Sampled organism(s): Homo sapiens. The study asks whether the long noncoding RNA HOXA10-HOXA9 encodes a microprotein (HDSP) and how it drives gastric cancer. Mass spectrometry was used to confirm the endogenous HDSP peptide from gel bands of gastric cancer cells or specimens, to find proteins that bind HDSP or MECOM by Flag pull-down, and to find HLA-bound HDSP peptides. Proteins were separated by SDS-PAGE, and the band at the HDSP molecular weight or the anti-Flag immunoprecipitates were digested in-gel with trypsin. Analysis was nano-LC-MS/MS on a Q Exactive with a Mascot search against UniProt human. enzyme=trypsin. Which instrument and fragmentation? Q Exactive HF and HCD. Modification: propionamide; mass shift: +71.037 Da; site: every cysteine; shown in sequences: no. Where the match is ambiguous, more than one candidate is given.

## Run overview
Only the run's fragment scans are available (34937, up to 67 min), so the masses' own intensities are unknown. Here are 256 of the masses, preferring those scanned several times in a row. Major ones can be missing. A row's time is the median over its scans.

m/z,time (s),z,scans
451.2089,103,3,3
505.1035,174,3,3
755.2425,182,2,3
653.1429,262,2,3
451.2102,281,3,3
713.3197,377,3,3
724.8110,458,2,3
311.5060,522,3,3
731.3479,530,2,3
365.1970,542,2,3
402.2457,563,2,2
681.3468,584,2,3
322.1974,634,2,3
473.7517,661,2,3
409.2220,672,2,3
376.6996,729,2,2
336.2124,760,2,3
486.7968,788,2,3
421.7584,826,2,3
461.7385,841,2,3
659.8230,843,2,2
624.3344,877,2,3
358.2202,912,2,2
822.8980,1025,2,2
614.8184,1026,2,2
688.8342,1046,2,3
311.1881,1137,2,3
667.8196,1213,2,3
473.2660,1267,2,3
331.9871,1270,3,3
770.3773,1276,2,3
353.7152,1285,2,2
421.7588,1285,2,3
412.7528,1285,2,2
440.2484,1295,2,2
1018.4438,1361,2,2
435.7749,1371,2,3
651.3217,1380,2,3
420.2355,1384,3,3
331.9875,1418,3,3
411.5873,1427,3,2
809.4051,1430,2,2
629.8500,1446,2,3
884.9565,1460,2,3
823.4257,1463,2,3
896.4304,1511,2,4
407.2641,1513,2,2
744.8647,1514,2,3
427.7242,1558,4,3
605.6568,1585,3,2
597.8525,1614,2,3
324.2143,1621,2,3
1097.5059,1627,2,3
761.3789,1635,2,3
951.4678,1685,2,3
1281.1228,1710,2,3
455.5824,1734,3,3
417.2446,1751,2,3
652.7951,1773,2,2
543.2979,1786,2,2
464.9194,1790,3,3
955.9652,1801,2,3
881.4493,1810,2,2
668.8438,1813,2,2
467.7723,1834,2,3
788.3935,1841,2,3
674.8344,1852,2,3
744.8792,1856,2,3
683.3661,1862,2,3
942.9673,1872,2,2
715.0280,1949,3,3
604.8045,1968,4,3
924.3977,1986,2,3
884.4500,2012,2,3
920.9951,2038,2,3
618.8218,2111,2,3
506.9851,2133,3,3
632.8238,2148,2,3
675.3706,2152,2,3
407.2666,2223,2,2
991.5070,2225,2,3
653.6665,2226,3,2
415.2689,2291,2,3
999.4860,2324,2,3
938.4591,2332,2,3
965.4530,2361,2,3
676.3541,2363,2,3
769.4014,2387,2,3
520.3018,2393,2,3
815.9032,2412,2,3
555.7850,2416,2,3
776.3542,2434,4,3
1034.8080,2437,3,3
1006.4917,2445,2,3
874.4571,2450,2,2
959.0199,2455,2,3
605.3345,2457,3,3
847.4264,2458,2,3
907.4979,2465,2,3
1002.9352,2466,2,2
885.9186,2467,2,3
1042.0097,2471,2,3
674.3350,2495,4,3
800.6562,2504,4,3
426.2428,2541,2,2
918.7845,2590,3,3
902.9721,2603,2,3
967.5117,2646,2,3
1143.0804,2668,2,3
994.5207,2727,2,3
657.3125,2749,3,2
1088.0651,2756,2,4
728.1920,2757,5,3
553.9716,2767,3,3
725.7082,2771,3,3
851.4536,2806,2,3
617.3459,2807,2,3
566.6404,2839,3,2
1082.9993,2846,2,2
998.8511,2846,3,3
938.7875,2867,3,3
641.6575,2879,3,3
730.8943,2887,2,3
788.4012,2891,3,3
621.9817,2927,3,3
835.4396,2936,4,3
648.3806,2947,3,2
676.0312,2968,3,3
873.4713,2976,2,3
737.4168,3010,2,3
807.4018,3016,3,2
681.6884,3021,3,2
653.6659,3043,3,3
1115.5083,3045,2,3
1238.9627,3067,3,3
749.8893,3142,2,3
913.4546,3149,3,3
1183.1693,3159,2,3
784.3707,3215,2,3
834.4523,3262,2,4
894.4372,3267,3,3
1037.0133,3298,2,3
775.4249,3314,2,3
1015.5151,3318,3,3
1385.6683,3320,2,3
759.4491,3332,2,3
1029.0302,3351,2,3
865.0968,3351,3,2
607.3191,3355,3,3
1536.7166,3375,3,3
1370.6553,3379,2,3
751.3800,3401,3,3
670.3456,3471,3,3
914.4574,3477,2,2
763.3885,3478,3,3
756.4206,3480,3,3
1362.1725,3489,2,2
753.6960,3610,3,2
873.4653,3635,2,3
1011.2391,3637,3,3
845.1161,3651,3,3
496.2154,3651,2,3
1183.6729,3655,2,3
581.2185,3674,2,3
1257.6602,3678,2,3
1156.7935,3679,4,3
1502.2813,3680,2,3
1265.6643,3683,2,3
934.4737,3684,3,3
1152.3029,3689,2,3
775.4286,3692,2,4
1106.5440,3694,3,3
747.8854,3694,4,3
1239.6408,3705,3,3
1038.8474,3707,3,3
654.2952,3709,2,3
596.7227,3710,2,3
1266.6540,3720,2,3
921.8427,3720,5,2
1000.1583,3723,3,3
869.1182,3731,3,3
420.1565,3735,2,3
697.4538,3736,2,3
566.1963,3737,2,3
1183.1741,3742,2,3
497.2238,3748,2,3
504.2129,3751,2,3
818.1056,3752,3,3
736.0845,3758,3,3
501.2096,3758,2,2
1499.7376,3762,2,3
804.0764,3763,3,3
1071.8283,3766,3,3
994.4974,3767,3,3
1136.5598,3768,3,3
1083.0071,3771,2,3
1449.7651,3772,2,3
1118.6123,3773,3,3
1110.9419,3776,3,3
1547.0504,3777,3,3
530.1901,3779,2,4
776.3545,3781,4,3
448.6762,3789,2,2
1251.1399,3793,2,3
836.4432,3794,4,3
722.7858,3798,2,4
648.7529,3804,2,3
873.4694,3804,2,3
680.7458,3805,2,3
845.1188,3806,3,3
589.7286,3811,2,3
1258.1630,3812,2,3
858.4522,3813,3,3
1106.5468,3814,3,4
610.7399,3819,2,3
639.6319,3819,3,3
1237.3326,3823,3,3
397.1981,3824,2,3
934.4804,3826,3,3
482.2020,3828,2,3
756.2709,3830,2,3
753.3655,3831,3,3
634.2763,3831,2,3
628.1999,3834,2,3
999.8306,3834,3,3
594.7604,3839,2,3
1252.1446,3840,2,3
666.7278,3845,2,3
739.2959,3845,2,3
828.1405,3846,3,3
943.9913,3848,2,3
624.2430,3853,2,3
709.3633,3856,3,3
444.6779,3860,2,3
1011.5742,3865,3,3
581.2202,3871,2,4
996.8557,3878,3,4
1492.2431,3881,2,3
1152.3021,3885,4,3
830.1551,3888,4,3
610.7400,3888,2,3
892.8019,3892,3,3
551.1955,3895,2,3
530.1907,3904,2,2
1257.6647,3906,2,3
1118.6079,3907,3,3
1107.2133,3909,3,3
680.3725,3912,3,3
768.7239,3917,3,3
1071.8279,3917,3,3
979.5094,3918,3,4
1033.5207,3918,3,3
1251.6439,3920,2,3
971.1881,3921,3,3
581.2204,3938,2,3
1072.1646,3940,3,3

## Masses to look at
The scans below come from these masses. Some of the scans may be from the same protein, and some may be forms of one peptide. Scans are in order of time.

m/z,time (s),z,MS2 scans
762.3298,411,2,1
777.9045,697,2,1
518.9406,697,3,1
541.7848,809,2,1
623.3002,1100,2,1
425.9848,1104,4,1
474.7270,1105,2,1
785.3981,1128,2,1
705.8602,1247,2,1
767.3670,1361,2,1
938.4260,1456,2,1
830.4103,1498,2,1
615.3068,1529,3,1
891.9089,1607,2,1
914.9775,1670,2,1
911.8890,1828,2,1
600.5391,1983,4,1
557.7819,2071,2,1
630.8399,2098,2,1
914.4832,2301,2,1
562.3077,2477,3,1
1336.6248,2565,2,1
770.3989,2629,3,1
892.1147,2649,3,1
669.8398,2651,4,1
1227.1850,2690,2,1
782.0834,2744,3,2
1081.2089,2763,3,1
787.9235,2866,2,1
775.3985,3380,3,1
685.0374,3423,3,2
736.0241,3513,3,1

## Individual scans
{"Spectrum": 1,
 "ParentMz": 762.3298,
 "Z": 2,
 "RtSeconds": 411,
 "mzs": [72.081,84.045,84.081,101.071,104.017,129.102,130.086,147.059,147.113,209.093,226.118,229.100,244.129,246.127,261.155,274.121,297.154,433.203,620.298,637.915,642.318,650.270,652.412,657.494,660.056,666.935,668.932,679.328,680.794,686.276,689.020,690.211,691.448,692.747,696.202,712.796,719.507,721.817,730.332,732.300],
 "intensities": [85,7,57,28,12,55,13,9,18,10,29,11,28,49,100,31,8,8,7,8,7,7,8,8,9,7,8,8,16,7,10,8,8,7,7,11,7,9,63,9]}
Proposed peptide: VCQGEREM[+15.9949]AGDNK (fairly confident, 90%)
Protein: Stress-70 protein, mitochondrial (HSPA9, P38646)
Ions assigned: 147.113: y1 +K | 261.155: y2 +N | 433.203: y4 +GD | 712.796: y12++ | 274.121: b2 +VC | 129.102: y1-H2O | 130.086: y1-NH3 | 244.129: y2-NH3 | 680.794: y12-CH4SO++ | 246.127: a2 | 730.332: parent-CH4SO++ | 72.081: Imm-V | 84.045: Imm-E-H2O | 84.081: Imm-K-NH3 | 101.071: Imm-Q

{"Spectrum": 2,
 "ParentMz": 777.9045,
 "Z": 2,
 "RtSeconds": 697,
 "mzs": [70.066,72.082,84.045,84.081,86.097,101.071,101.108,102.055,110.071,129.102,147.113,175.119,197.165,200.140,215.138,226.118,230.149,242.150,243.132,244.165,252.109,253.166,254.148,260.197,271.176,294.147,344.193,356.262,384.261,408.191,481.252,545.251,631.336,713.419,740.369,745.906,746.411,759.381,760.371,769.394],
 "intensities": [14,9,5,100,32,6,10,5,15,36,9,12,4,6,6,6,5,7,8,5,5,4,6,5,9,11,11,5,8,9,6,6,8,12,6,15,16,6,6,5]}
Proposed peptide: KAALEAQNALHNM[+15.9949]K (confident, 99%)
Protein: CUGBP Elav-like family member 1 (CELF1, Q92879)
Ions assigned: 147.113: y1 +K | 294.147: y2 +M[+15.9949] | 408.191: y3 +N | 545.251: y4 +H | 200.140: b2 +KA | 271.176: b3 +A | 384.261: b4 +L | 631.336: b12++ | 129.102: y1-H2O | 230.149: y2-CH4SO | 344.193: y3-CH4SO | 481.252: y4-CH4SO | 253.166: b3-H2O | 254.148: b3-NH3 | 101.108: a1 | 745.906: parent-CH4SO++ | 769.394: parent-NH3++ | 84.045: Imm-E-H2O | 84.081: Imm-K-NH3 | 86.097: Imm-L/I | 101.071: Imm-Q | 102.055: Imm-E | 110.071: Imm-H | 746.411: parent-CH4SO++ M+1

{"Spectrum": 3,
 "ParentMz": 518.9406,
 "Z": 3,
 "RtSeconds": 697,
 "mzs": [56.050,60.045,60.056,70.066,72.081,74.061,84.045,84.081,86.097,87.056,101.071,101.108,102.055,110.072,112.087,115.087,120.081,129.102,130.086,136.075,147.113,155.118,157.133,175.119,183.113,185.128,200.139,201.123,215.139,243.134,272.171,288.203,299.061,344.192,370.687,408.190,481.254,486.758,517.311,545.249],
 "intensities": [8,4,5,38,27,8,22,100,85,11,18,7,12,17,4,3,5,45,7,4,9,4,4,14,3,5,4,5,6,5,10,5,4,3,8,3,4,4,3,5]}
The same neutral mass as scan 2, at another charge and at about the same time. Shared peaks include scan 2's b2, y1, y3 and y4.
Proposed peptide: KAALEAQNALHNM[+15.9949]K (fairly confident, 90%)
Protein: CUGBP Elav-like family member 1 (CELF1, Q92879)
Ions assigned: 147.113: y1 +K | 74.061: y1++ | 408.190: y3 +NM[+15.9949] | 545.249: y4 +H | 200.139: b2 +KA | 129.102: y1-H2O | 130.086: y1-NH3 | 344.192: y3-CH4SO | 481.254: y4-CH4SO | 183.113: b2-NH3 | 101.108: a1 | 84.045: Imm-E-H2O | 84.081: Imm-K-NH3 | 86.097: Imm-L/I | 87.056: Imm-N | 101.071: Imm-Q | 102.055: Imm-E | 110.072: Imm-H

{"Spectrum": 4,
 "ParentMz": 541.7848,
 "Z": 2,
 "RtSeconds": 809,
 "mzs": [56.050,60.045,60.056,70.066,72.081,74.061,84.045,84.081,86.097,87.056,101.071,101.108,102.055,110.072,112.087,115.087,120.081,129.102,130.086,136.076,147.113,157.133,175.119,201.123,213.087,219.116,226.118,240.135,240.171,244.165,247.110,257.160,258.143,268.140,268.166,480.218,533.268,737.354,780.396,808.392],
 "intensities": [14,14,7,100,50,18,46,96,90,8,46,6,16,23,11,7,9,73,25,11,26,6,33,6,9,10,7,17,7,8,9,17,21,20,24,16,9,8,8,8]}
Proposed peptide: [-17.0265]-QRPDLGSAQK (confident, 99%)
Protein: DNA replication licensing factor MCM4 (MCM4, P33991)
Ions assigned: 147.113: y1 +K | 268.140: b2 +[-17.0265]-QR | 480.218: b4 +PD | 737.354: b7 +LGS | 808.392: b8 +A | 129.102: y1-H2O | 130.086: y1-NH3 | 257.160: y2-H2O | 258.143: y2-NH3 | 84.045: a1 | 780.396: a8 | 533.268: parent-NH3++ | 60.045: Imm-S | 70.066: Imm-P | 84.081: Imm-K-NH3 | 86.097: Imm-L/I | 101.071: Imm-Q | 101.108: Imm-K | 112.087: Imm-R-NH3

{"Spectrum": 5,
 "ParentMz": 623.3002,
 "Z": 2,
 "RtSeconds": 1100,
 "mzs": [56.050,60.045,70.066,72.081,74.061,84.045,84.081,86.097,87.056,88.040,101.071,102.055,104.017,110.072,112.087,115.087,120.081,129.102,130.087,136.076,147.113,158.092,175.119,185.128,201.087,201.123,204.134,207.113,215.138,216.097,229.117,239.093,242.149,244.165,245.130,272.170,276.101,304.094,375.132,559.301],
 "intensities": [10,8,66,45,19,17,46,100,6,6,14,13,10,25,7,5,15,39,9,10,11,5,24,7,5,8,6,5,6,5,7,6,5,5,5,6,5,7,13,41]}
Proposed peptide: CEAVIGHFNGK (fairly confident, 90%)
Protein: RNA-binding motif, single-stranded-interacting protein 1 (RBMS1, P29558)
Ions assigned: 147.113: y1 +K | 204.134: y2 +G | 304.094: b2 +CE | 375.132: b3 +A | 129.102: y1-H2O | 130.087: y1-NH3 | 276.101: a2 | 72.081: Imm-V | 84.045: Imm-E-H2O | 84.081: Imm-K-NH3 | 86.097: Imm-L/I | 87.056: Imm-N | 102.055: Imm-E | 110.072: Imm-H | 120.081: Imm-F

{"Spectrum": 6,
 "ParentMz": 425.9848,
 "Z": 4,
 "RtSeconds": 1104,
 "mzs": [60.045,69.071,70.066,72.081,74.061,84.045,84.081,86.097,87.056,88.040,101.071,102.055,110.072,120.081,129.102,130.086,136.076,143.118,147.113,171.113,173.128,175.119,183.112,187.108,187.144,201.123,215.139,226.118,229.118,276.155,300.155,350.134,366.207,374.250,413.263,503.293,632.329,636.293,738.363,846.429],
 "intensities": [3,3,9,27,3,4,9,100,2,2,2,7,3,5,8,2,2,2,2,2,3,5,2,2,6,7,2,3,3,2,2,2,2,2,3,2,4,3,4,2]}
Proposed peptide: LSNKVEAIDVEEAKR (confident, 99%)
Protein: DNA replication licensing factor MCM4 (MCM4, P33991)
Ions assigned: 175.119: y1 +R | 374.250: y3 +AK | 503.293: y4 +E | 632.329: y5 +E | 366.207: y6++ +V | 846.429: y7 +D | 201.123: b2 +LS | 183.112: b2-H2O | 173.128: a2 | 229.118: internal-VE | 300.155: internal-VEA | 60.045: Imm-S | 72.081: Imm-V | 84.045: Imm-E-H2O | 84.081: Imm-K-NH3 | 86.097: Imm-L/I | 87.056: Imm-N | 88.040: Imm-D | 102.055: Imm-E

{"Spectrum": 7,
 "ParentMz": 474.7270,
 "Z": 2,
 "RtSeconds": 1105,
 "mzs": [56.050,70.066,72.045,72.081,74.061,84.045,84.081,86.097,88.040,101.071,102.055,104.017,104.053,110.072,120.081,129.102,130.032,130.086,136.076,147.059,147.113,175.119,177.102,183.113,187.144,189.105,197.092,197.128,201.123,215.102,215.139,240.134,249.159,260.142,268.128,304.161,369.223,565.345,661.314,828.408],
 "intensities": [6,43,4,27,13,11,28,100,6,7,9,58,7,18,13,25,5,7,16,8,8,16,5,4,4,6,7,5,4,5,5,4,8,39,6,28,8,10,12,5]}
Proposed peptide: CIELDER (fairly confident, 95%)
Protein: COP9 signalosome complex subunit 3 (COPS3, Q9UNS2)
Ions assigned: 175.119: y1 +R | 304.161: y2 +E | 661.314: y5 +ELD | 147.059: a1 | 260.142: a2 | 84.045: Imm-E-H2O | 86.097: Imm-L/I | 88.040: Imm-D | 102.055: Imm-E

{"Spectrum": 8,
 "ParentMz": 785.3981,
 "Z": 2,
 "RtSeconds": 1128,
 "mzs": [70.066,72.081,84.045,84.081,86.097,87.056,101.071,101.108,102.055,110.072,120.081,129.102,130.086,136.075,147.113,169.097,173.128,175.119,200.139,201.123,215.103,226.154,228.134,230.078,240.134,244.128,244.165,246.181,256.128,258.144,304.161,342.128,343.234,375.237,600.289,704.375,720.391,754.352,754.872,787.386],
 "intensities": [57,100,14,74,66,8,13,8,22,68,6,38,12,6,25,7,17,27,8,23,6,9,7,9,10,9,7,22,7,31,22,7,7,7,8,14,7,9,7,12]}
Proposed peptide: TVGIHPTCSEEVVK (fairly confident, 90%)
Protein: Thioredoxin reductase 2, mitochondrial (TXNRD2, Q9NNW7)
Ions assigned: 147.113: y1 +K | 246.181: y2 +V | 600.289: y10++ | 201.123: b2 +TV | 258.144: b3 +G | 129.102: y1-H2O | 130.086: y1-NH3 | 240.134: b3-H2O | 173.128: a2 | 70.066: Imm-P | 72.081: Imm-V | 84.045: Imm-E-H2O | 84.081: Imm-K-NH3 | 86.097: Imm-L/I | 101.108: Imm-K | 102.055: Imm-E | 110.072: Imm-H

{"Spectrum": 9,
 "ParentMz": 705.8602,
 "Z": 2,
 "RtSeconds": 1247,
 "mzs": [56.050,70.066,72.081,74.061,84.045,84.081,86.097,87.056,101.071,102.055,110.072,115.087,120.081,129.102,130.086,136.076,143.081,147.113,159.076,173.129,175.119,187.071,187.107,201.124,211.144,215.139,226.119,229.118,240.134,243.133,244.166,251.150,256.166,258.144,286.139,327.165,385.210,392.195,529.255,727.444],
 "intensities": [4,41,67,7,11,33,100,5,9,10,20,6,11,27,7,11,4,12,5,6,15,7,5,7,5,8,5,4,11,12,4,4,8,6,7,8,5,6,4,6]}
Proposed peptide: AALEAQNALHNMK (confident, 99%)
Protein: CUGBP Elav-like family member 1 (CELF1, Q92879)
Ions assigned: 147.113: y1 +K | 392.195: y3 +NM | 529.255: y4 +H | 143.081: b2 +AA | 256.166: b3 +L | 385.210: b4 +E | 129.102: y1-H2O | 130.086: y1-NH3 | 115.087: a2 | 84.045: Imm-E-H2O | 84.081: Imm-K-NH3 | 86.097: Imm-L/I | 87.056: Imm-N | 101.071: Imm-Q | 102.055: Imm-E | 110.072: Imm-H

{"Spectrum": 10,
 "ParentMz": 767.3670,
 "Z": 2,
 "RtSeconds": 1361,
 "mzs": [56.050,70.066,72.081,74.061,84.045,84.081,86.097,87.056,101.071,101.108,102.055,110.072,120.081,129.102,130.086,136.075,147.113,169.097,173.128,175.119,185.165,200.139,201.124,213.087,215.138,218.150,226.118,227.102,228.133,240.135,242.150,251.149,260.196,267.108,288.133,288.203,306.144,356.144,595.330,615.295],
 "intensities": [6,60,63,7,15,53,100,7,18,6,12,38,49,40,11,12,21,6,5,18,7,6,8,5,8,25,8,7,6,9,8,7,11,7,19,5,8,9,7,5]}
Proposed peptide: ASFVDEHTVCGVAK (tentative, 60%)
Protein: Thioredoxin reductase 2, mitochondrial (TXNRD2, Q9NNW7), if the peptide is right
Ions assigned: 147.113: y1 +K | 218.150: y2 +A | 306.144: b3 +ASF | 129.102: y1-H2O | 130.086: y1-NH3 | 200.139: y2-H2O | 201.124: y2-NH3 | 288.133: b3-H2O | 228.133: internal-GVA | 72.081: Imm-V | 74.061: Imm-T | 84.045: Imm-E-H2O | 84.081: Imm-K-NH3 | 101.108: Imm-K | 102.055: Imm-E | 110.072: Imm-H | 120.081: Imm-F

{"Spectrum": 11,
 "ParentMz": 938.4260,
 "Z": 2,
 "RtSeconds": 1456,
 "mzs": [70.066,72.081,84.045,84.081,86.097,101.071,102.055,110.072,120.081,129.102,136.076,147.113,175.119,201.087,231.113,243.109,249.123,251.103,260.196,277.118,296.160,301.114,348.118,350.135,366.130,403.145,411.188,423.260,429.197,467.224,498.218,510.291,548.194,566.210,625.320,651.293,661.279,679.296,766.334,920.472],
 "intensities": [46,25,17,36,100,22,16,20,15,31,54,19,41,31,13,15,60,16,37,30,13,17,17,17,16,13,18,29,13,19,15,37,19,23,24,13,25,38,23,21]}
Proposed peptide: EFYGENIKESPDYER (fairly confident, 90%)
Protein: Aldehyde dehydrogenase family 3 member A2 (ALDH3A2, P51648)
Ions assigned: 175.119: y1 +R | 467.224: y3 +YE | 679.296: y5 +PD | 766.334: y6 +S | 277.118: b2 +EF | 102.055: a1 | 249.123: a2 | 301.114: internal-GEN | 350.135: internal-YGE | 70.066: Imm-P | 84.045: Imm-E-H2O | 84.081: Imm-K-NH3 | 86.097: Imm-L/I | 120.081: Imm-F | 136.076: Imm-Y

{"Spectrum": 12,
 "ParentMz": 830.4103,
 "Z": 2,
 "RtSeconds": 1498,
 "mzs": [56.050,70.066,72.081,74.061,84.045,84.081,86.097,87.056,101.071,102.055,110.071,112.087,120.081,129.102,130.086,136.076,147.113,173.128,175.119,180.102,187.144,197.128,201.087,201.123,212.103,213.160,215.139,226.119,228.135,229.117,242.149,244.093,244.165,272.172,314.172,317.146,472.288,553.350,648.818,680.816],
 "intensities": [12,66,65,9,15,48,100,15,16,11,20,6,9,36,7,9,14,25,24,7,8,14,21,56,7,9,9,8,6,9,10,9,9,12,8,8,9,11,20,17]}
Proposed peptide: SIVPTM[+15.9949]HYQDSLPR (fairly confident, 90%)
Protein: Carnitine O-palmitoyltransferase 2, mitochondrial (CPT2, P23786)
Ions assigned: 175.119: y1 +R | 272.172: y2 +P | 472.288: y4 +SL | 680.816: y11++ | 201.123: b2 +SI | 648.818: y11-CH4SO++ | 173.128: a2 | 197.128: internal-VP | 213.160: internal-IV | 244.093: internal-QD | 70.066: Imm-P | 72.081: Imm-V | 74.061: Imm-T | 84.045: Imm-Q-NH3 | 86.097: Imm-L/I | 101.071: Imm-Q | 110.071: Imm-H | 112.087: Imm-R-NH3 | 136.076: Imm-Y

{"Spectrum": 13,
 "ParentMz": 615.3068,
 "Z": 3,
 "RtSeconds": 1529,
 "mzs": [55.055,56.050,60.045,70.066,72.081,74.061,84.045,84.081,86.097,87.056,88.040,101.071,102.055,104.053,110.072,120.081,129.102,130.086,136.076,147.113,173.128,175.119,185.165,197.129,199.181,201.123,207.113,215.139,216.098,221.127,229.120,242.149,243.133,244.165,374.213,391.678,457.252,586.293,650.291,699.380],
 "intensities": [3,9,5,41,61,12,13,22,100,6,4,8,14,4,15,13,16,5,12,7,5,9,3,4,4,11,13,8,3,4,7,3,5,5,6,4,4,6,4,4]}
Proposed peptide: LDTHPAM[+15.9949]VTVLEM[+15.9949]GAAR (fairly confident, 90%)
Protein: Heat shock protein 75 kDa, mitochondrial (TRAP1, Q12931)
Ions assigned: 175.119: y1 +R | 374.213: y4 +GAA | 650.291: y6 +EM[+15.9949] | 229.120: b2 +LD | 391.678: b7++ | 457.252: y5-CH4SO | 586.293: y6-CH4SO | 699.380: y7-CH4SO | 201.123: a2 | 215.139: internal-LE-CO | 243.133: internal-LE | 70.066: Imm-P | 72.081: Imm-V | 74.061: Imm-T | 84.045: Imm-E-H2O | 86.097: Imm-L/I | 88.040: Imm-D | 102.055: Imm-E | 104.053: Imm-M | 110.072: Imm-H

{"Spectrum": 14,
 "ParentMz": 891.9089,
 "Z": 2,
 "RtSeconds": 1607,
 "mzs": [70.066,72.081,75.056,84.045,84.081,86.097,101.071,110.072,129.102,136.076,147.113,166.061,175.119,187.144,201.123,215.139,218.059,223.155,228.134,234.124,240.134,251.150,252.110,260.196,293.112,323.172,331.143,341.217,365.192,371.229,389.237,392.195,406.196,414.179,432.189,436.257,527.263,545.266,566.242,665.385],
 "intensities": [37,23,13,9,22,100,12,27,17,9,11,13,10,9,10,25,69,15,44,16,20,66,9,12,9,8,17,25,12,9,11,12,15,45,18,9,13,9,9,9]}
Proposed peptide: GCITVIGGGDTATCCAK (fairly confident, 90%)
Protein: Phosphoglycerate kinase 2 (PGK2, P07205)
Ions assigned: 147.113: y1 +K | 392.195: y3 +CA | 566.242: y4 +C | 545.266: b5 | 129.102: y1-H2O | 201.123: y2-NH3 | 527.263: b5-H2O | 228.134: internal-IGG | 371.229: internal-TVIG | 72.081: Imm-V | 84.081: Imm-K-NH3 | 86.097: Imm-L/I

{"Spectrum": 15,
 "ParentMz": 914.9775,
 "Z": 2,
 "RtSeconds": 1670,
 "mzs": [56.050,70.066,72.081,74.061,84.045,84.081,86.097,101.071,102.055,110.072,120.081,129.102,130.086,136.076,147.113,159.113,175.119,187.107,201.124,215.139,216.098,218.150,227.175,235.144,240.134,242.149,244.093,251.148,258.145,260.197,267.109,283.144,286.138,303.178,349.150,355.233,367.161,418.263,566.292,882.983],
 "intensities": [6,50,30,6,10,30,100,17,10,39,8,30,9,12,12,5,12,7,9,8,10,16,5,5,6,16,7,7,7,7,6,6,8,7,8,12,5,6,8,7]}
Proposed peptide: SVLHEVM[+15.9949]EQQTLSIAK (fairly confident, 90%)
Protein: DNA replication licensing factor MCM4 (MCM4, P33991)
Ions assigned: 147.113: y1 +K | 218.150: y2 +A | 418.263: y4 +SI | 187.107: b2 +SV | 566.292: b5 +LHE | 129.102: y1-H2O | 130.086: y1-NH3 | 201.124: y2-NH3 | 159.113: a2 | 215.139: internal-TL | 251.148: internal-LH | 267.109: internal-HE | 72.081: Imm-V | 74.061: Imm-T | 84.045: Imm-E-H2O | 84.081: Imm-K-NH3 | 86.097: Imm-L/I | 101.071: Imm-Q | 102.055: Imm-E | 110.072: Imm-H

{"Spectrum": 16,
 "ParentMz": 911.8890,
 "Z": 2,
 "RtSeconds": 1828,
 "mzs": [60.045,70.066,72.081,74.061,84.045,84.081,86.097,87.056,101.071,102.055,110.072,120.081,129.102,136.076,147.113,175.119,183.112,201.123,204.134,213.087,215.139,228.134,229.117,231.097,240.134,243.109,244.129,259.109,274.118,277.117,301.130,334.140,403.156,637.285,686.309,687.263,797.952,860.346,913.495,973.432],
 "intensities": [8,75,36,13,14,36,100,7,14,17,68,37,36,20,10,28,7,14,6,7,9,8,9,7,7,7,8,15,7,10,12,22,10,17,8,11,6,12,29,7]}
Proposed peptide: [+42.0106]-SFGSEHYLCSSSSYR (confident, 99%)
Protein: Alpha-internexin (INA, Q16352)
Ions assigned: 175.119: y1 +R | 686.309: y6 | 860.346: y7 +C | 973.432: y8 +L | 637.285: y10++ +HY | 277.117: b2 +[+42.0106]-SF | 334.140: b3 +G | 687.263: b6 +SEH | 259.109: b2-H2O | 403.156: b4-H2O | 102.055: a1 | 301.130: internal-HY | 60.045: Imm-S | 84.045: Imm-E-H2O | 86.097: Imm-L/I | 110.072: Imm-H | 120.081: Imm-F | 136.076: Imm-Y

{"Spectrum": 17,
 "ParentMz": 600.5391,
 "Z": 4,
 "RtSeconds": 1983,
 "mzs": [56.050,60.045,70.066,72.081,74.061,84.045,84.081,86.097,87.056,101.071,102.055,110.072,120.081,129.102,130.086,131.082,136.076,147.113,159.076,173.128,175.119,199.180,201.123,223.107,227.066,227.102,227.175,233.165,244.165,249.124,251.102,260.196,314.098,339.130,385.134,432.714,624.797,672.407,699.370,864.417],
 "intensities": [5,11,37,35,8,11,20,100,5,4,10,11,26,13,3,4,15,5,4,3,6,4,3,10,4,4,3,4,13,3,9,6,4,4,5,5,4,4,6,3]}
Proposed peptide: KYFDFLSSYSAVNQGHCHPK (tentative, 60%)
Protein: Ornithine aminotransferase, mitochondrial (OAT, P04181), if the peptide is right
Ions assigned: 147.113: y1 +K | 74.061: y1++ | 244.165: y2 +P | 624.797: y11++ | 129.102: y1-H2O | 130.086: y1-NH3 | 131.082: internal-SA-CO | 159.076: internal-SA | 173.128: internal-LS-CO | 201.123: internal-LS | 223.107: internal-SY-CO | 251.102: internal-SY | 60.045: Imm-S | 70.066: Imm-P | 72.081: Imm-V | 84.045: Imm-Q-NH3 | 84.081: Imm-K-NH3 | 86.097: Imm-L/I | 87.056: Imm-N | 101.071: Imm-Q | 110.072: Imm-H | 120.081: Imm-F | 136.076: Imm-Y

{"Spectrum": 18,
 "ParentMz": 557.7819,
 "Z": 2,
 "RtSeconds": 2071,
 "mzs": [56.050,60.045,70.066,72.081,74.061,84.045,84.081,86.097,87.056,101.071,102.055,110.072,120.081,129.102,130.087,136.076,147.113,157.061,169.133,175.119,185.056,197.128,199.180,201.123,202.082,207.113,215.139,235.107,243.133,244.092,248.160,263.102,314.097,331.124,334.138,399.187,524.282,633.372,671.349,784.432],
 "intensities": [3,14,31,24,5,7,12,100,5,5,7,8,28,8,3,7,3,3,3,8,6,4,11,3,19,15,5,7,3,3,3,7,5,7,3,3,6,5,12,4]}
Proposed peptide: SNELFTTFR (confident, 99%)
Protein: Gamma-taxilin (TXLNG, Q9NUQ3)
Ions assigned: 175.119: y1 +R | 524.282: y4 +TTF | 671.349: y5 +F | 784.432: y6 +L | 202.082: b2 +SN | 331.124: b3 +E | 185.056: b2-NH3 | 314.097: b3-NH3 | 60.045: a1 | 215.139: internal-EL-CO | 243.133: internal-EL | 244.092: internal-NE | 74.061: Imm-T | 84.045: Imm-E-H2O | 86.097: Imm-L/I | 87.056: Imm-N | 102.055: Imm-E | 120.081: Imm-F

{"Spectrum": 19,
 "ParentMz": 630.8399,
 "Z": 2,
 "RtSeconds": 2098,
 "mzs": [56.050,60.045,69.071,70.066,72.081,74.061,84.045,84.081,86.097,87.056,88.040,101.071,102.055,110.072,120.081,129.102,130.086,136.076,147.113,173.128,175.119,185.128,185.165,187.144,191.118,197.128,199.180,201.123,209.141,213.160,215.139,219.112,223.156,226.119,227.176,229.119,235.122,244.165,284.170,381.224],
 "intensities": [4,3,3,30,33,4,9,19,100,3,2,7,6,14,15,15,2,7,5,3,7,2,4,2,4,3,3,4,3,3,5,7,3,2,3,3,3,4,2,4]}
Proposed peptide: SAGGIGVAVSCIR (tentative, 50%)
Protein: Ribonucleoside-diphosphate reductase large subunit (RRM1, P23921), if the peptide is right
Ions assigned: 175.119: y1 +R | 60.045: a1 | 72.081: Imm-V | 86.097: Imm-L/I

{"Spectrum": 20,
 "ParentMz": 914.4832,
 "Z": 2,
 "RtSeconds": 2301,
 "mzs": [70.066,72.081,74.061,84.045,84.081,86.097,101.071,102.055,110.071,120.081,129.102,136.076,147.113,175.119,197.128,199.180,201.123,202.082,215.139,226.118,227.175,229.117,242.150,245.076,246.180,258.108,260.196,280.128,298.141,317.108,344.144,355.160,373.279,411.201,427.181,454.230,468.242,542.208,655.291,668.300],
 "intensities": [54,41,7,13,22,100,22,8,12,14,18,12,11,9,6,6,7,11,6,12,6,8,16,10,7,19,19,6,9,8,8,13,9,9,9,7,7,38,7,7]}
Proposed peptide: none found

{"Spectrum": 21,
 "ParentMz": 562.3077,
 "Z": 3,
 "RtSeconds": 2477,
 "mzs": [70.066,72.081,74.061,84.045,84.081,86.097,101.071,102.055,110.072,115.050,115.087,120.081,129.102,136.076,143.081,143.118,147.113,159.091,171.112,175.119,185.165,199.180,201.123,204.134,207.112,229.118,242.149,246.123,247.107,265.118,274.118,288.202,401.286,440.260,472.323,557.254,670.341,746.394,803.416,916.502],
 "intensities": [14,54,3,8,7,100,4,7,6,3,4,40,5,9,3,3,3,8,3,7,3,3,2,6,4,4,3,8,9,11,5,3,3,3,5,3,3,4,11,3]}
Proposed peptide: VLQM[+15.9949]QVAGELKAEPR (tentative, 40%)
Protein: Transmembrane protein ZNF593OS (ZNF593OS, A0A0U1RRA0), if the peptide is right
Ions assigned: 175.119: y1 +R | 185.165: a2 | 143.118: internal-VA-CO | 171.112: internal-VA | 242.149: internal-LQ | 70.066: Imm-P | 72.081: Imm-V | 84.045: Imm-E-H2O | 84.081: Imm-K-NH3 | 86.097: Imm-L/I | 101.071: Imm-Q | 102.055: Imm-E

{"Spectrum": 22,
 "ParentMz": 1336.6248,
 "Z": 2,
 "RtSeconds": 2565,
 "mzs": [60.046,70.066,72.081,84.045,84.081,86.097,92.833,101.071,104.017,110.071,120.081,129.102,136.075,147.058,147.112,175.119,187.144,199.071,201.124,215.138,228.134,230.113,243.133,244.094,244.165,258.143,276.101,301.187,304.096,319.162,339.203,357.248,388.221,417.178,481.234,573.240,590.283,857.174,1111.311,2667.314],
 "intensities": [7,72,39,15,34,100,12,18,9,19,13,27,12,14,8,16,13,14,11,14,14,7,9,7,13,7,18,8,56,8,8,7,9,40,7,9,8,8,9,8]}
Proposed peptide: CELSSSVQTDINLPYLTM[+15.9949]DSSGPK (fairly confident, 90%)
Protein: Stress-70 protein, mitochondrial (HSPA9, P38646)
Ions assigned: 147.112: y1 +K | 244.165: y2 +P | 301.187: y3 +G | 388.221: y4 +S | 590.283: y6 +DS | 304.096: b2 +CE | 417.178: b3 +L | 129.102: y1-H2O | 573.240: b5-H2O | 147.058: a1 | 276.101: a2 | 187.144: internal-LT-CO | 201.124: internal-LS | 215.138: internal-LT | 228.134: internal-VQ | 230.113: internal-QT | 243.133: internal-EL | 60.046: Imm-S | 70.066: Imm-P | 72.081: Imm-V | 84.045: Imm-E-H2O | 84.081: Imm-K-NH3 | 86.097: Imm-L/I | 101.071: Imm-Q | 136.075: Imm-Y

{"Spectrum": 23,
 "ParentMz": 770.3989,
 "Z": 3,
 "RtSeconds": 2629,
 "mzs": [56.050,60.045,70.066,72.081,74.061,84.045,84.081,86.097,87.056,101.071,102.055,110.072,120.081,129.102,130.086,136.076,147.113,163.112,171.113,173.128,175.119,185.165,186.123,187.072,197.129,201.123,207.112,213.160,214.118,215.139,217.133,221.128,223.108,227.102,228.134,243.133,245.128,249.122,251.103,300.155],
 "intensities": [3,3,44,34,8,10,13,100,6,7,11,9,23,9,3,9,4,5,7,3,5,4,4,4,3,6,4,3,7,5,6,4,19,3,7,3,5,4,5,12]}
Proposed peptide: LGEINVIGEPFLNVNCEHIK (tentative, 60%)
Protein: DNA replication licensing factor MCM4 (MCM4, P33991), if the peptide is right
Ions assigned: 147.113: y1 +K | 74.061: y1++ | 171.113: b2 +LG | 300.155: b3 +E | 129.102: y1-H2O | 130.086: y1-NH3 | 185.165: internal-VI-CO | 186.123: internal-NV-CO | 187.072: internal-GE | 213.160: internal-VI | 214.118: internal-NV | 215.139: internal-EI-CO | 217.133: internal-PF-CO | 227.102: internal-EP | 228.134: internal-IN | 243.133: internal-EI | 245.128: internal-PF | 70.066: Imm-P | 72.081: Imm-V | 84.045: Imm-E-H2O | 84.081: Imm-K-NH3 | 86.097: Imm-L/I | 87.056: Imm-N | 102.055: Imm-E | 110.072: Imm-H | 120.081: Imm-F

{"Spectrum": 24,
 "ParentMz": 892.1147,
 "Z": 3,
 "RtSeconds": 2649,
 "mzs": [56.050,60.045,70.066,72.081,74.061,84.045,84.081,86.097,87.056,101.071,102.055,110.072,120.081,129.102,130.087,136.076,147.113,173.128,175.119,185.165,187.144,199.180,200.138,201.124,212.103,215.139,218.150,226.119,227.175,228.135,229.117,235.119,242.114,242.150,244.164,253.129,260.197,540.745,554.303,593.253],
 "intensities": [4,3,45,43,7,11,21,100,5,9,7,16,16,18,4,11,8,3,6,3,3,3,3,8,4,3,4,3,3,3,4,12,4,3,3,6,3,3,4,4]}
Proposed peptide: TCEEHQLCVVAVLPHILDTGAAGR (tentative, 60%)
Protein: Protein disulfide-isomerase A6 (PDIA6, Q15084), if the peptide is right
Ions assigned: 175.119: y1 +R | 554.303: y11++ | 593.253: b9++ | 74.061: a1 | 199.180: internal-IL-CO | 201.124: internal-LD-CO | 227.175: internal-IL | 229.117: internal-LD | 235.119: internal-PH | 242.150: internal-QL | 70.066: Imm-P | 72.081: Imm-V | 84.045: Imm-E-H2O | 86.097: Imm-L/I | 101.071: Imm-Q | 102.055: Imm-E | 110.072: Imm-H

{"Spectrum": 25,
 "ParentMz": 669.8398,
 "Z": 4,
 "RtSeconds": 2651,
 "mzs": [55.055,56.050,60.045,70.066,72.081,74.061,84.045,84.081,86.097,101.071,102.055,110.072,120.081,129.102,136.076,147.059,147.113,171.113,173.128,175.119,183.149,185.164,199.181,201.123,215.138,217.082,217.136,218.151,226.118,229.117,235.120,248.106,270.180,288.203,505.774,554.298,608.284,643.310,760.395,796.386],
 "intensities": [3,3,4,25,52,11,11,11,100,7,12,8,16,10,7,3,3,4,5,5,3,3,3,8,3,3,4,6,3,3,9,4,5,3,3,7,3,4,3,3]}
Proposed peptide: TCEEHQLCVVAVLPHILDTGAAGR via the M+2 peak (doubtful, 30%)
Protein: Protein disulfide-isomerase A6 (PDIA6, Q15084), if the peptide is right
Ions assigned: 175.119: y1 +R | 760.395: y8 | 505.774: y10++ +HI | 554.298: y11++ +P | 74.061: a1 | 248.106: a2 | 171.113: internal-VA | 201.123: internal-LD-CO | 217.082: internal-DT | 229.117: internal-LD | 235.120: internal-PH | 270.180: internal-VVA | 70.066: Imm-P | 72.081: Imm-V | 84.045: Imm-E-H2O | 86.097: Imm-L/I | 101.071: Imm-Q | 102.055: Imm-E | 110.072: Imm-H

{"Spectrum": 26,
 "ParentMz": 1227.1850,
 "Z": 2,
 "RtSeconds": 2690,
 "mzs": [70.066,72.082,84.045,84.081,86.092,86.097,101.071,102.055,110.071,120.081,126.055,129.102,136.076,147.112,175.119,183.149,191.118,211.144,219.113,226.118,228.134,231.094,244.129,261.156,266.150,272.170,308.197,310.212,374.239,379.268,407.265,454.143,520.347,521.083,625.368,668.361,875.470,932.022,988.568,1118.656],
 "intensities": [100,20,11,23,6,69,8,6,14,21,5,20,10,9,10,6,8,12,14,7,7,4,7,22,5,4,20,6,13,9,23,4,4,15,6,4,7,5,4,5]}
Proposed peptide: FAPPLVIKEDELRESIEIINK (fairly confident, 90%)
Protein: Ornithine aminotransferase, mitochondrial (OAT, P04181)
Ions assigned: 147.112: y1 +K | 261.156: y2 +N | 374.239: y3 +I | 219.113: b2 +FA | 625.368: b6 | 129.102: y1-H2O | 244.129: y2-NH3 | 668.361: b12-NH3++ | 191.118: a2 | 183.149: internal-PL-CO | 211.144: internal-PL | 228.134: internal-IN | 266.150: internal-APP | 308.197: internal-PPL | 310.212: internal-PLV | 407.265: internal-PPLV | 520.347: internal-PPLVI | 70.066: Imm-P | 72.082: Imm-V | 84.045: Imm-E-H2O | 84.081: Imm-K-NH3 | 86.097: Imm-L/I | 102.055: Imm-E | 120.081: Imm-F

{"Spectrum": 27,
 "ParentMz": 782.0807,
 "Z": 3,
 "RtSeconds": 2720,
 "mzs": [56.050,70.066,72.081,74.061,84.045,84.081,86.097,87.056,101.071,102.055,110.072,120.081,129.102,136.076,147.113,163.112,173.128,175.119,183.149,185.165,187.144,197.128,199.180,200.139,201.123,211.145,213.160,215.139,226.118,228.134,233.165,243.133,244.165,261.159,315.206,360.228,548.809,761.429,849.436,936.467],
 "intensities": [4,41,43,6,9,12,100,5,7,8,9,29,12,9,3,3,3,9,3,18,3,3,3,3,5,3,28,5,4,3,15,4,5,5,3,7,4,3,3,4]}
Proposed peptide: VLFICTANVTDTIPEPLRDR (fairly confident, 90%)
Protein: Lon protease homolog, mitochondrial (LONP1, P36776)
Ions assigned: 175.119: y1 +R | 548.809: y9++ | 849.436: y15++ | 936.467: y16++ +C | 213.160: b2 +VL | 360.228: b3 +F | 185.165: a2 | 173.128: internal-VT-CO | 183.149: internal-IP-CO | 187.144: internal-TI-CO | 197.128: internal-TI-H2O | 201.123: internal-VT | 211.145: internal-IP | 215.139: internal-TI | 233.165: internal-LF-CO | 261.159: internal-LF | 70.066: Imm-P | 72.081: Imm-V | 74.061: Imm-T | 84.045: Imm-E-H2O | 86.097: Imm-L/I | 87.056: Imm-N | 102.055: Imm-E | 120.081: Imm-F

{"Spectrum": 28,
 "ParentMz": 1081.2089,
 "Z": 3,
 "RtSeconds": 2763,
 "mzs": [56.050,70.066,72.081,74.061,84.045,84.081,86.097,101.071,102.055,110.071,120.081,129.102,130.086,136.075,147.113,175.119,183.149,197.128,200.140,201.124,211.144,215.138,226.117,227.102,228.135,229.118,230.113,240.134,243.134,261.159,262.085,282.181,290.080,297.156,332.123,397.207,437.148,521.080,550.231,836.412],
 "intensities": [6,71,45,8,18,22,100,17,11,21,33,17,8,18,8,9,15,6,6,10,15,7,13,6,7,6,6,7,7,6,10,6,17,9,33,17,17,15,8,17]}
Proposed peptide: DCFIIYQGHHGDVGAPIADVILPGAAYTEK (tentative, 60%)
Protein: NADH-ubiquinone oxidoreductase 75 kDa subunit, mitochondrial (NDUFS1, P28331), if the peptide is right
Ions assigned: 147.113: y1 +K | 74.061: y1++ | 836.412: y8 | 290.080: b2 +DC | 437.148: b3 +F | 550.231: b4 +I | 129.102: y1-H2O | 130.086: y1-NH3 | 262.085: a2 | 183.149: internal-PI-CO | 211.144: internal-PI | 226.117: internal-GAP | 228.135: internal-VGA | 261.159: internal-FI | 282.181: internal-API | 297.156: internal-PGAA | 397.207: internal-PIAD | 70.066: Imm-P | 72.081: Imm-V | 84.045: Imm-E-H2O | 84.081: Imm-K-NH3 | 86.097: Imm-L/I | 101.071: Imm-Q | 102.055: Imm-E | 110.071: Imm-H | 120.081: Imm-F | 136.075: Imm-Y

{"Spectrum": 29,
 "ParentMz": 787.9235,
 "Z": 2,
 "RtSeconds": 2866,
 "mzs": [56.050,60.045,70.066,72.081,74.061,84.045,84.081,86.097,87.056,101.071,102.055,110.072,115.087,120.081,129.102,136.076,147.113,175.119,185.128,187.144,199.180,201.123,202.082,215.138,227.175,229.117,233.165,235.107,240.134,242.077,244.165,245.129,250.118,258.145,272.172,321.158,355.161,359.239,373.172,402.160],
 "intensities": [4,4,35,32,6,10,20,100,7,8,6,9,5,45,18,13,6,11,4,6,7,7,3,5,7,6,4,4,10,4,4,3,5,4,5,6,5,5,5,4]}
Proposed peptide: EKDILTAIAADLCK (fairly confident, 90%)
Protein: Aldehyde dehydrogenase family 3 member A2 (ALDH3A2, P51648)
Ions assigned: 147.113: y1 +K | 321.158: y2 +C | 258.145: b2 +EK | 373.172: b3 +D | 129.102: y1-H2O | 240.134: b2-H2O | 355.161: b3-H2O | 102.055: a1 | 74.061: Imm-T | 84.045: Imm-E-H2O | 84.081: Imm-K-NH3 | 86.097: Imm-L/I

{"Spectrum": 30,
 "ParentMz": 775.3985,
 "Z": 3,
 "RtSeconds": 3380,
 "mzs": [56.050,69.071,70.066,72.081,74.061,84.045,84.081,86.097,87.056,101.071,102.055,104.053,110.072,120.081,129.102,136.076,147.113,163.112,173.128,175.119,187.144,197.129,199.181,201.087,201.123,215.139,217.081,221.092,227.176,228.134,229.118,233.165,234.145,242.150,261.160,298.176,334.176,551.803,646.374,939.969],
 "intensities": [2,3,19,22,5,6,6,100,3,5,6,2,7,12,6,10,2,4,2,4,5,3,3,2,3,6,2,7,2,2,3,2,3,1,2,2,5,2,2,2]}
Proposed peptide: YGIICMEDLIHEIYTVGKR (tentative, 60%)
Protein: Large ribosomal subunit protein uL30 (RPL7, P18124), if the peptide is right
Ions assigned: 175.119: y1 +R | 551.803: y9++ | 221.092: b2 +YG | 334.176: b3 +I | 173.128: internal-TV-CO | 199.181: internal-II-CO | 201.123: internal-TV | 227.176: internal-II | 229.118: internal-DL | 72.081: Imm-V | 74.061: Imm-T | 84.045: Imm-E-H2O | 84.081: Imm-K-NH3 | 86.097: Imm-L/I | 102.055: Imm-E | 104.053: Imm-M | 110.072: Imm-H | 136.076: Imm-Y

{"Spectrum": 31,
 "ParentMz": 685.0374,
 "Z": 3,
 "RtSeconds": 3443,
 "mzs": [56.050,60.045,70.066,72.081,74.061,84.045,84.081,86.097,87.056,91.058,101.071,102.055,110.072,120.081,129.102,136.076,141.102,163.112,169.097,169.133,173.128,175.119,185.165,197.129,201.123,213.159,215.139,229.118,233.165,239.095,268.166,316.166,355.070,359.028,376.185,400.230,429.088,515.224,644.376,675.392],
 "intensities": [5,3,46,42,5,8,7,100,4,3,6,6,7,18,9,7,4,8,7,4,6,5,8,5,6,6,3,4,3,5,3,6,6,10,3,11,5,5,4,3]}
Proposed peptide: VPAFLDLFM[+15.9949]QSLFKPGAR (fairly confident, 90%)
Protein: Negative elongation factor C/D (NELFCD, Q8IXH7)
Ions assigned: 175.119: y1 +R | 400.230: y4 +PGA | 675.392: y6 +FK | 197.129: b2 +VP | 268.166: b3 +A | 169.133: a2 | 141.102: internal-PA-CO | 169.097: internal-PA | 173.128: internal-SL-CO | 201.123: internal-SL | 229.118: internal-LD | 316.166: internal-PAF | 376.185: internal-FLD | 60.045: Imm-S | 70.066: Imm-P | 72.081: Imm-V | 84.045: Imm-Q-NH3 | 84.081: Imm-K-NH3 | 86.097: Imm-L/I | 101.071: Imm-Q | 120.081: Imm-F

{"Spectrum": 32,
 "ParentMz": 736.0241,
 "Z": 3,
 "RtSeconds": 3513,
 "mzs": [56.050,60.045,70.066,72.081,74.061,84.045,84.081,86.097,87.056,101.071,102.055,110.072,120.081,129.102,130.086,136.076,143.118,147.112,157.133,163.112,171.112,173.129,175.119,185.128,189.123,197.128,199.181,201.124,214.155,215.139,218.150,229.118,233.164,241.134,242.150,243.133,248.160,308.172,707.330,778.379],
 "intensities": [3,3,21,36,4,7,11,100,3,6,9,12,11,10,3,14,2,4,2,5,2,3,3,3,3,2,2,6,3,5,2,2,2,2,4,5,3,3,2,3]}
Proposed peptide: QIFETIYYGALEASCDLAK (fairly confident, 90%)
Protein: Ribonucleoside-diphosphate reductase large subunit (RRM1, P23921)
Ions assigned: 147.112: y1 +K | 74.061: y1++ | 218.150: y2 +A | 707.330: y6 | 778.379: y7 +A | 242.150: b2 +QI | 129.102: y1-H2O | 130.086: y1-NH3 | 201.124: y2-NH3 | 101.071: a1 | 214.155: a2 | 157.133: internal-AL-CO | 185.128: internal-AL | 197.128: internal-TI-H2O | 215.139: internal-TI | 229.118: internal-DL | 243.133: internal-LE | 60.045: Imm-S | 84.045: Imm-E-H2O | 84.081: Imm-K-NH3 | 86.097: Imm-L/I | 102.055: Imm-E | 120.081: Imm-F | 136.076: Imm-Y

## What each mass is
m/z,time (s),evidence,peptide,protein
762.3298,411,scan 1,VCQGEREM[+15.9949]AGDNK,HSPA9
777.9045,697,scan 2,KAALEAQNALHNM[+15.9949]K,CELF1
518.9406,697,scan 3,KAALEAQNALHNM[+15.9949]K,CELF1
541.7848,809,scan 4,[-17.0265]-QRPDLGSAQK,MCM4
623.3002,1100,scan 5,CEAVIGHFNGK,RBMS1
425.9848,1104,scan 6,LSNKVEAIDVEEAKR,MCM4
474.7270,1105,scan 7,CIELDER,COPS3
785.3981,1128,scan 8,TVGIHPTCSEEVVK,TXNRD2
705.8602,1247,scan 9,AALEAQNALHNMK,CELF1
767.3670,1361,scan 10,ASFVDEHTVCGVAK (uncertain),"TXNRD2, if the peptide is right"
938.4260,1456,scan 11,EFYGENIKESPDYER,ALDH3A2
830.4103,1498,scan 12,SIVPTM[+15.9949]HYQDSLPR,CPT2
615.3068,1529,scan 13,LDTHPAM[+15.9949]VTVLEM[+15.9949]GAAR,TRAP1
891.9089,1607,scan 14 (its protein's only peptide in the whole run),GCITVIGGGDTATCCAK,PGK2 (rests on one peptide)
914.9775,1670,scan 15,SVLHEVM[+15.9949]EQQTLSIAK,MCM4
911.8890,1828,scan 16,[+42.0106]-SFGSEHYLCSSSSYR,INA
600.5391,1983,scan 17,KYFDFLSSYSAVNQGHCHPK (uncertain),"OAT, if the peptide is right"
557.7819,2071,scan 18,SNELFTTFR,TXLNG
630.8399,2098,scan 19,SAGGIGVAVSCIR (uncertain),"RRM1, if the peptide is right"
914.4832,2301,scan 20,no label,-
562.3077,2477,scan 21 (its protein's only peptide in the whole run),VLQM[+15.9949]QVAGELKAEPR (only a guess),"ZNF593OS, if the peptide is right (rests on one peptide)"
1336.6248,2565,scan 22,CELSSSVQTDINLPYLTM[+15.9949]DSSGPK,HSPA9
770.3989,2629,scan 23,LGEINVIGEPFLNVNCEHIK (uncertain),"MCM4, if the peptide is right"
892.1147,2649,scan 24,TCEEHQLCVVAVLPHILDTGAAGR (uncertain),"PDIA6, if the peptide is right"
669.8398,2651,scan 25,TCEEHQLCVVAVLPHILDTGAAGR via the M+2 peak (only a guess),"PDIA6, if the peptide is right"
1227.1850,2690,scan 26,FAPPLVIKEDELRESIEIINK,OAT
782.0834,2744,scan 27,VLFICTANVTDTIPEPLRDR,LONP1
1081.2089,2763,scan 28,DCFIIYQGHHGDVGAPIADVILPGAAYTEK (uncertain),"NDUFS1, if the peptide is right"
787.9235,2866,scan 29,EKDILTAIAADLCK,ALDH3A2
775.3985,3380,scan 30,YGIICMEDLIHEIYTVGKR (uncertain),"RPL7, if the peptide is right"
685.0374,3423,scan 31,VPAFLDLFM[+15.9949]QSLFKPGAR,NELFCD
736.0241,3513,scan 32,QIFETIYYGALEASCDLAK,RRM1

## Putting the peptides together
- Scans 1 and 22: 2 peptides of Stress-70 protein, mitochondrial (HSPA9, P38646). These scans cover residues 317-340 and 486-498 of its 679 residues.
- Scans 2, 3 and 9: 2 peptides of CUGBP Elav-like family member 1 (CELF1, Q92879). These scans cover residues 70-83 of its 486 residues.
- Scans 4, 6 and 15: 3 peptides of DNA replication licensing factor MCM4 (MCM4, P33991). These scans cover residues 114-123, 585-600 and 749-763 of its 863 residues. Scan 23 may belong here too.
- Scans 11 and 29: 2 peptides of Aldehyde dehydrogenase family 3 member A2 (ALDH3A2, P51648). These scans cover residues 38-51 and 267-281 of its 485 residues.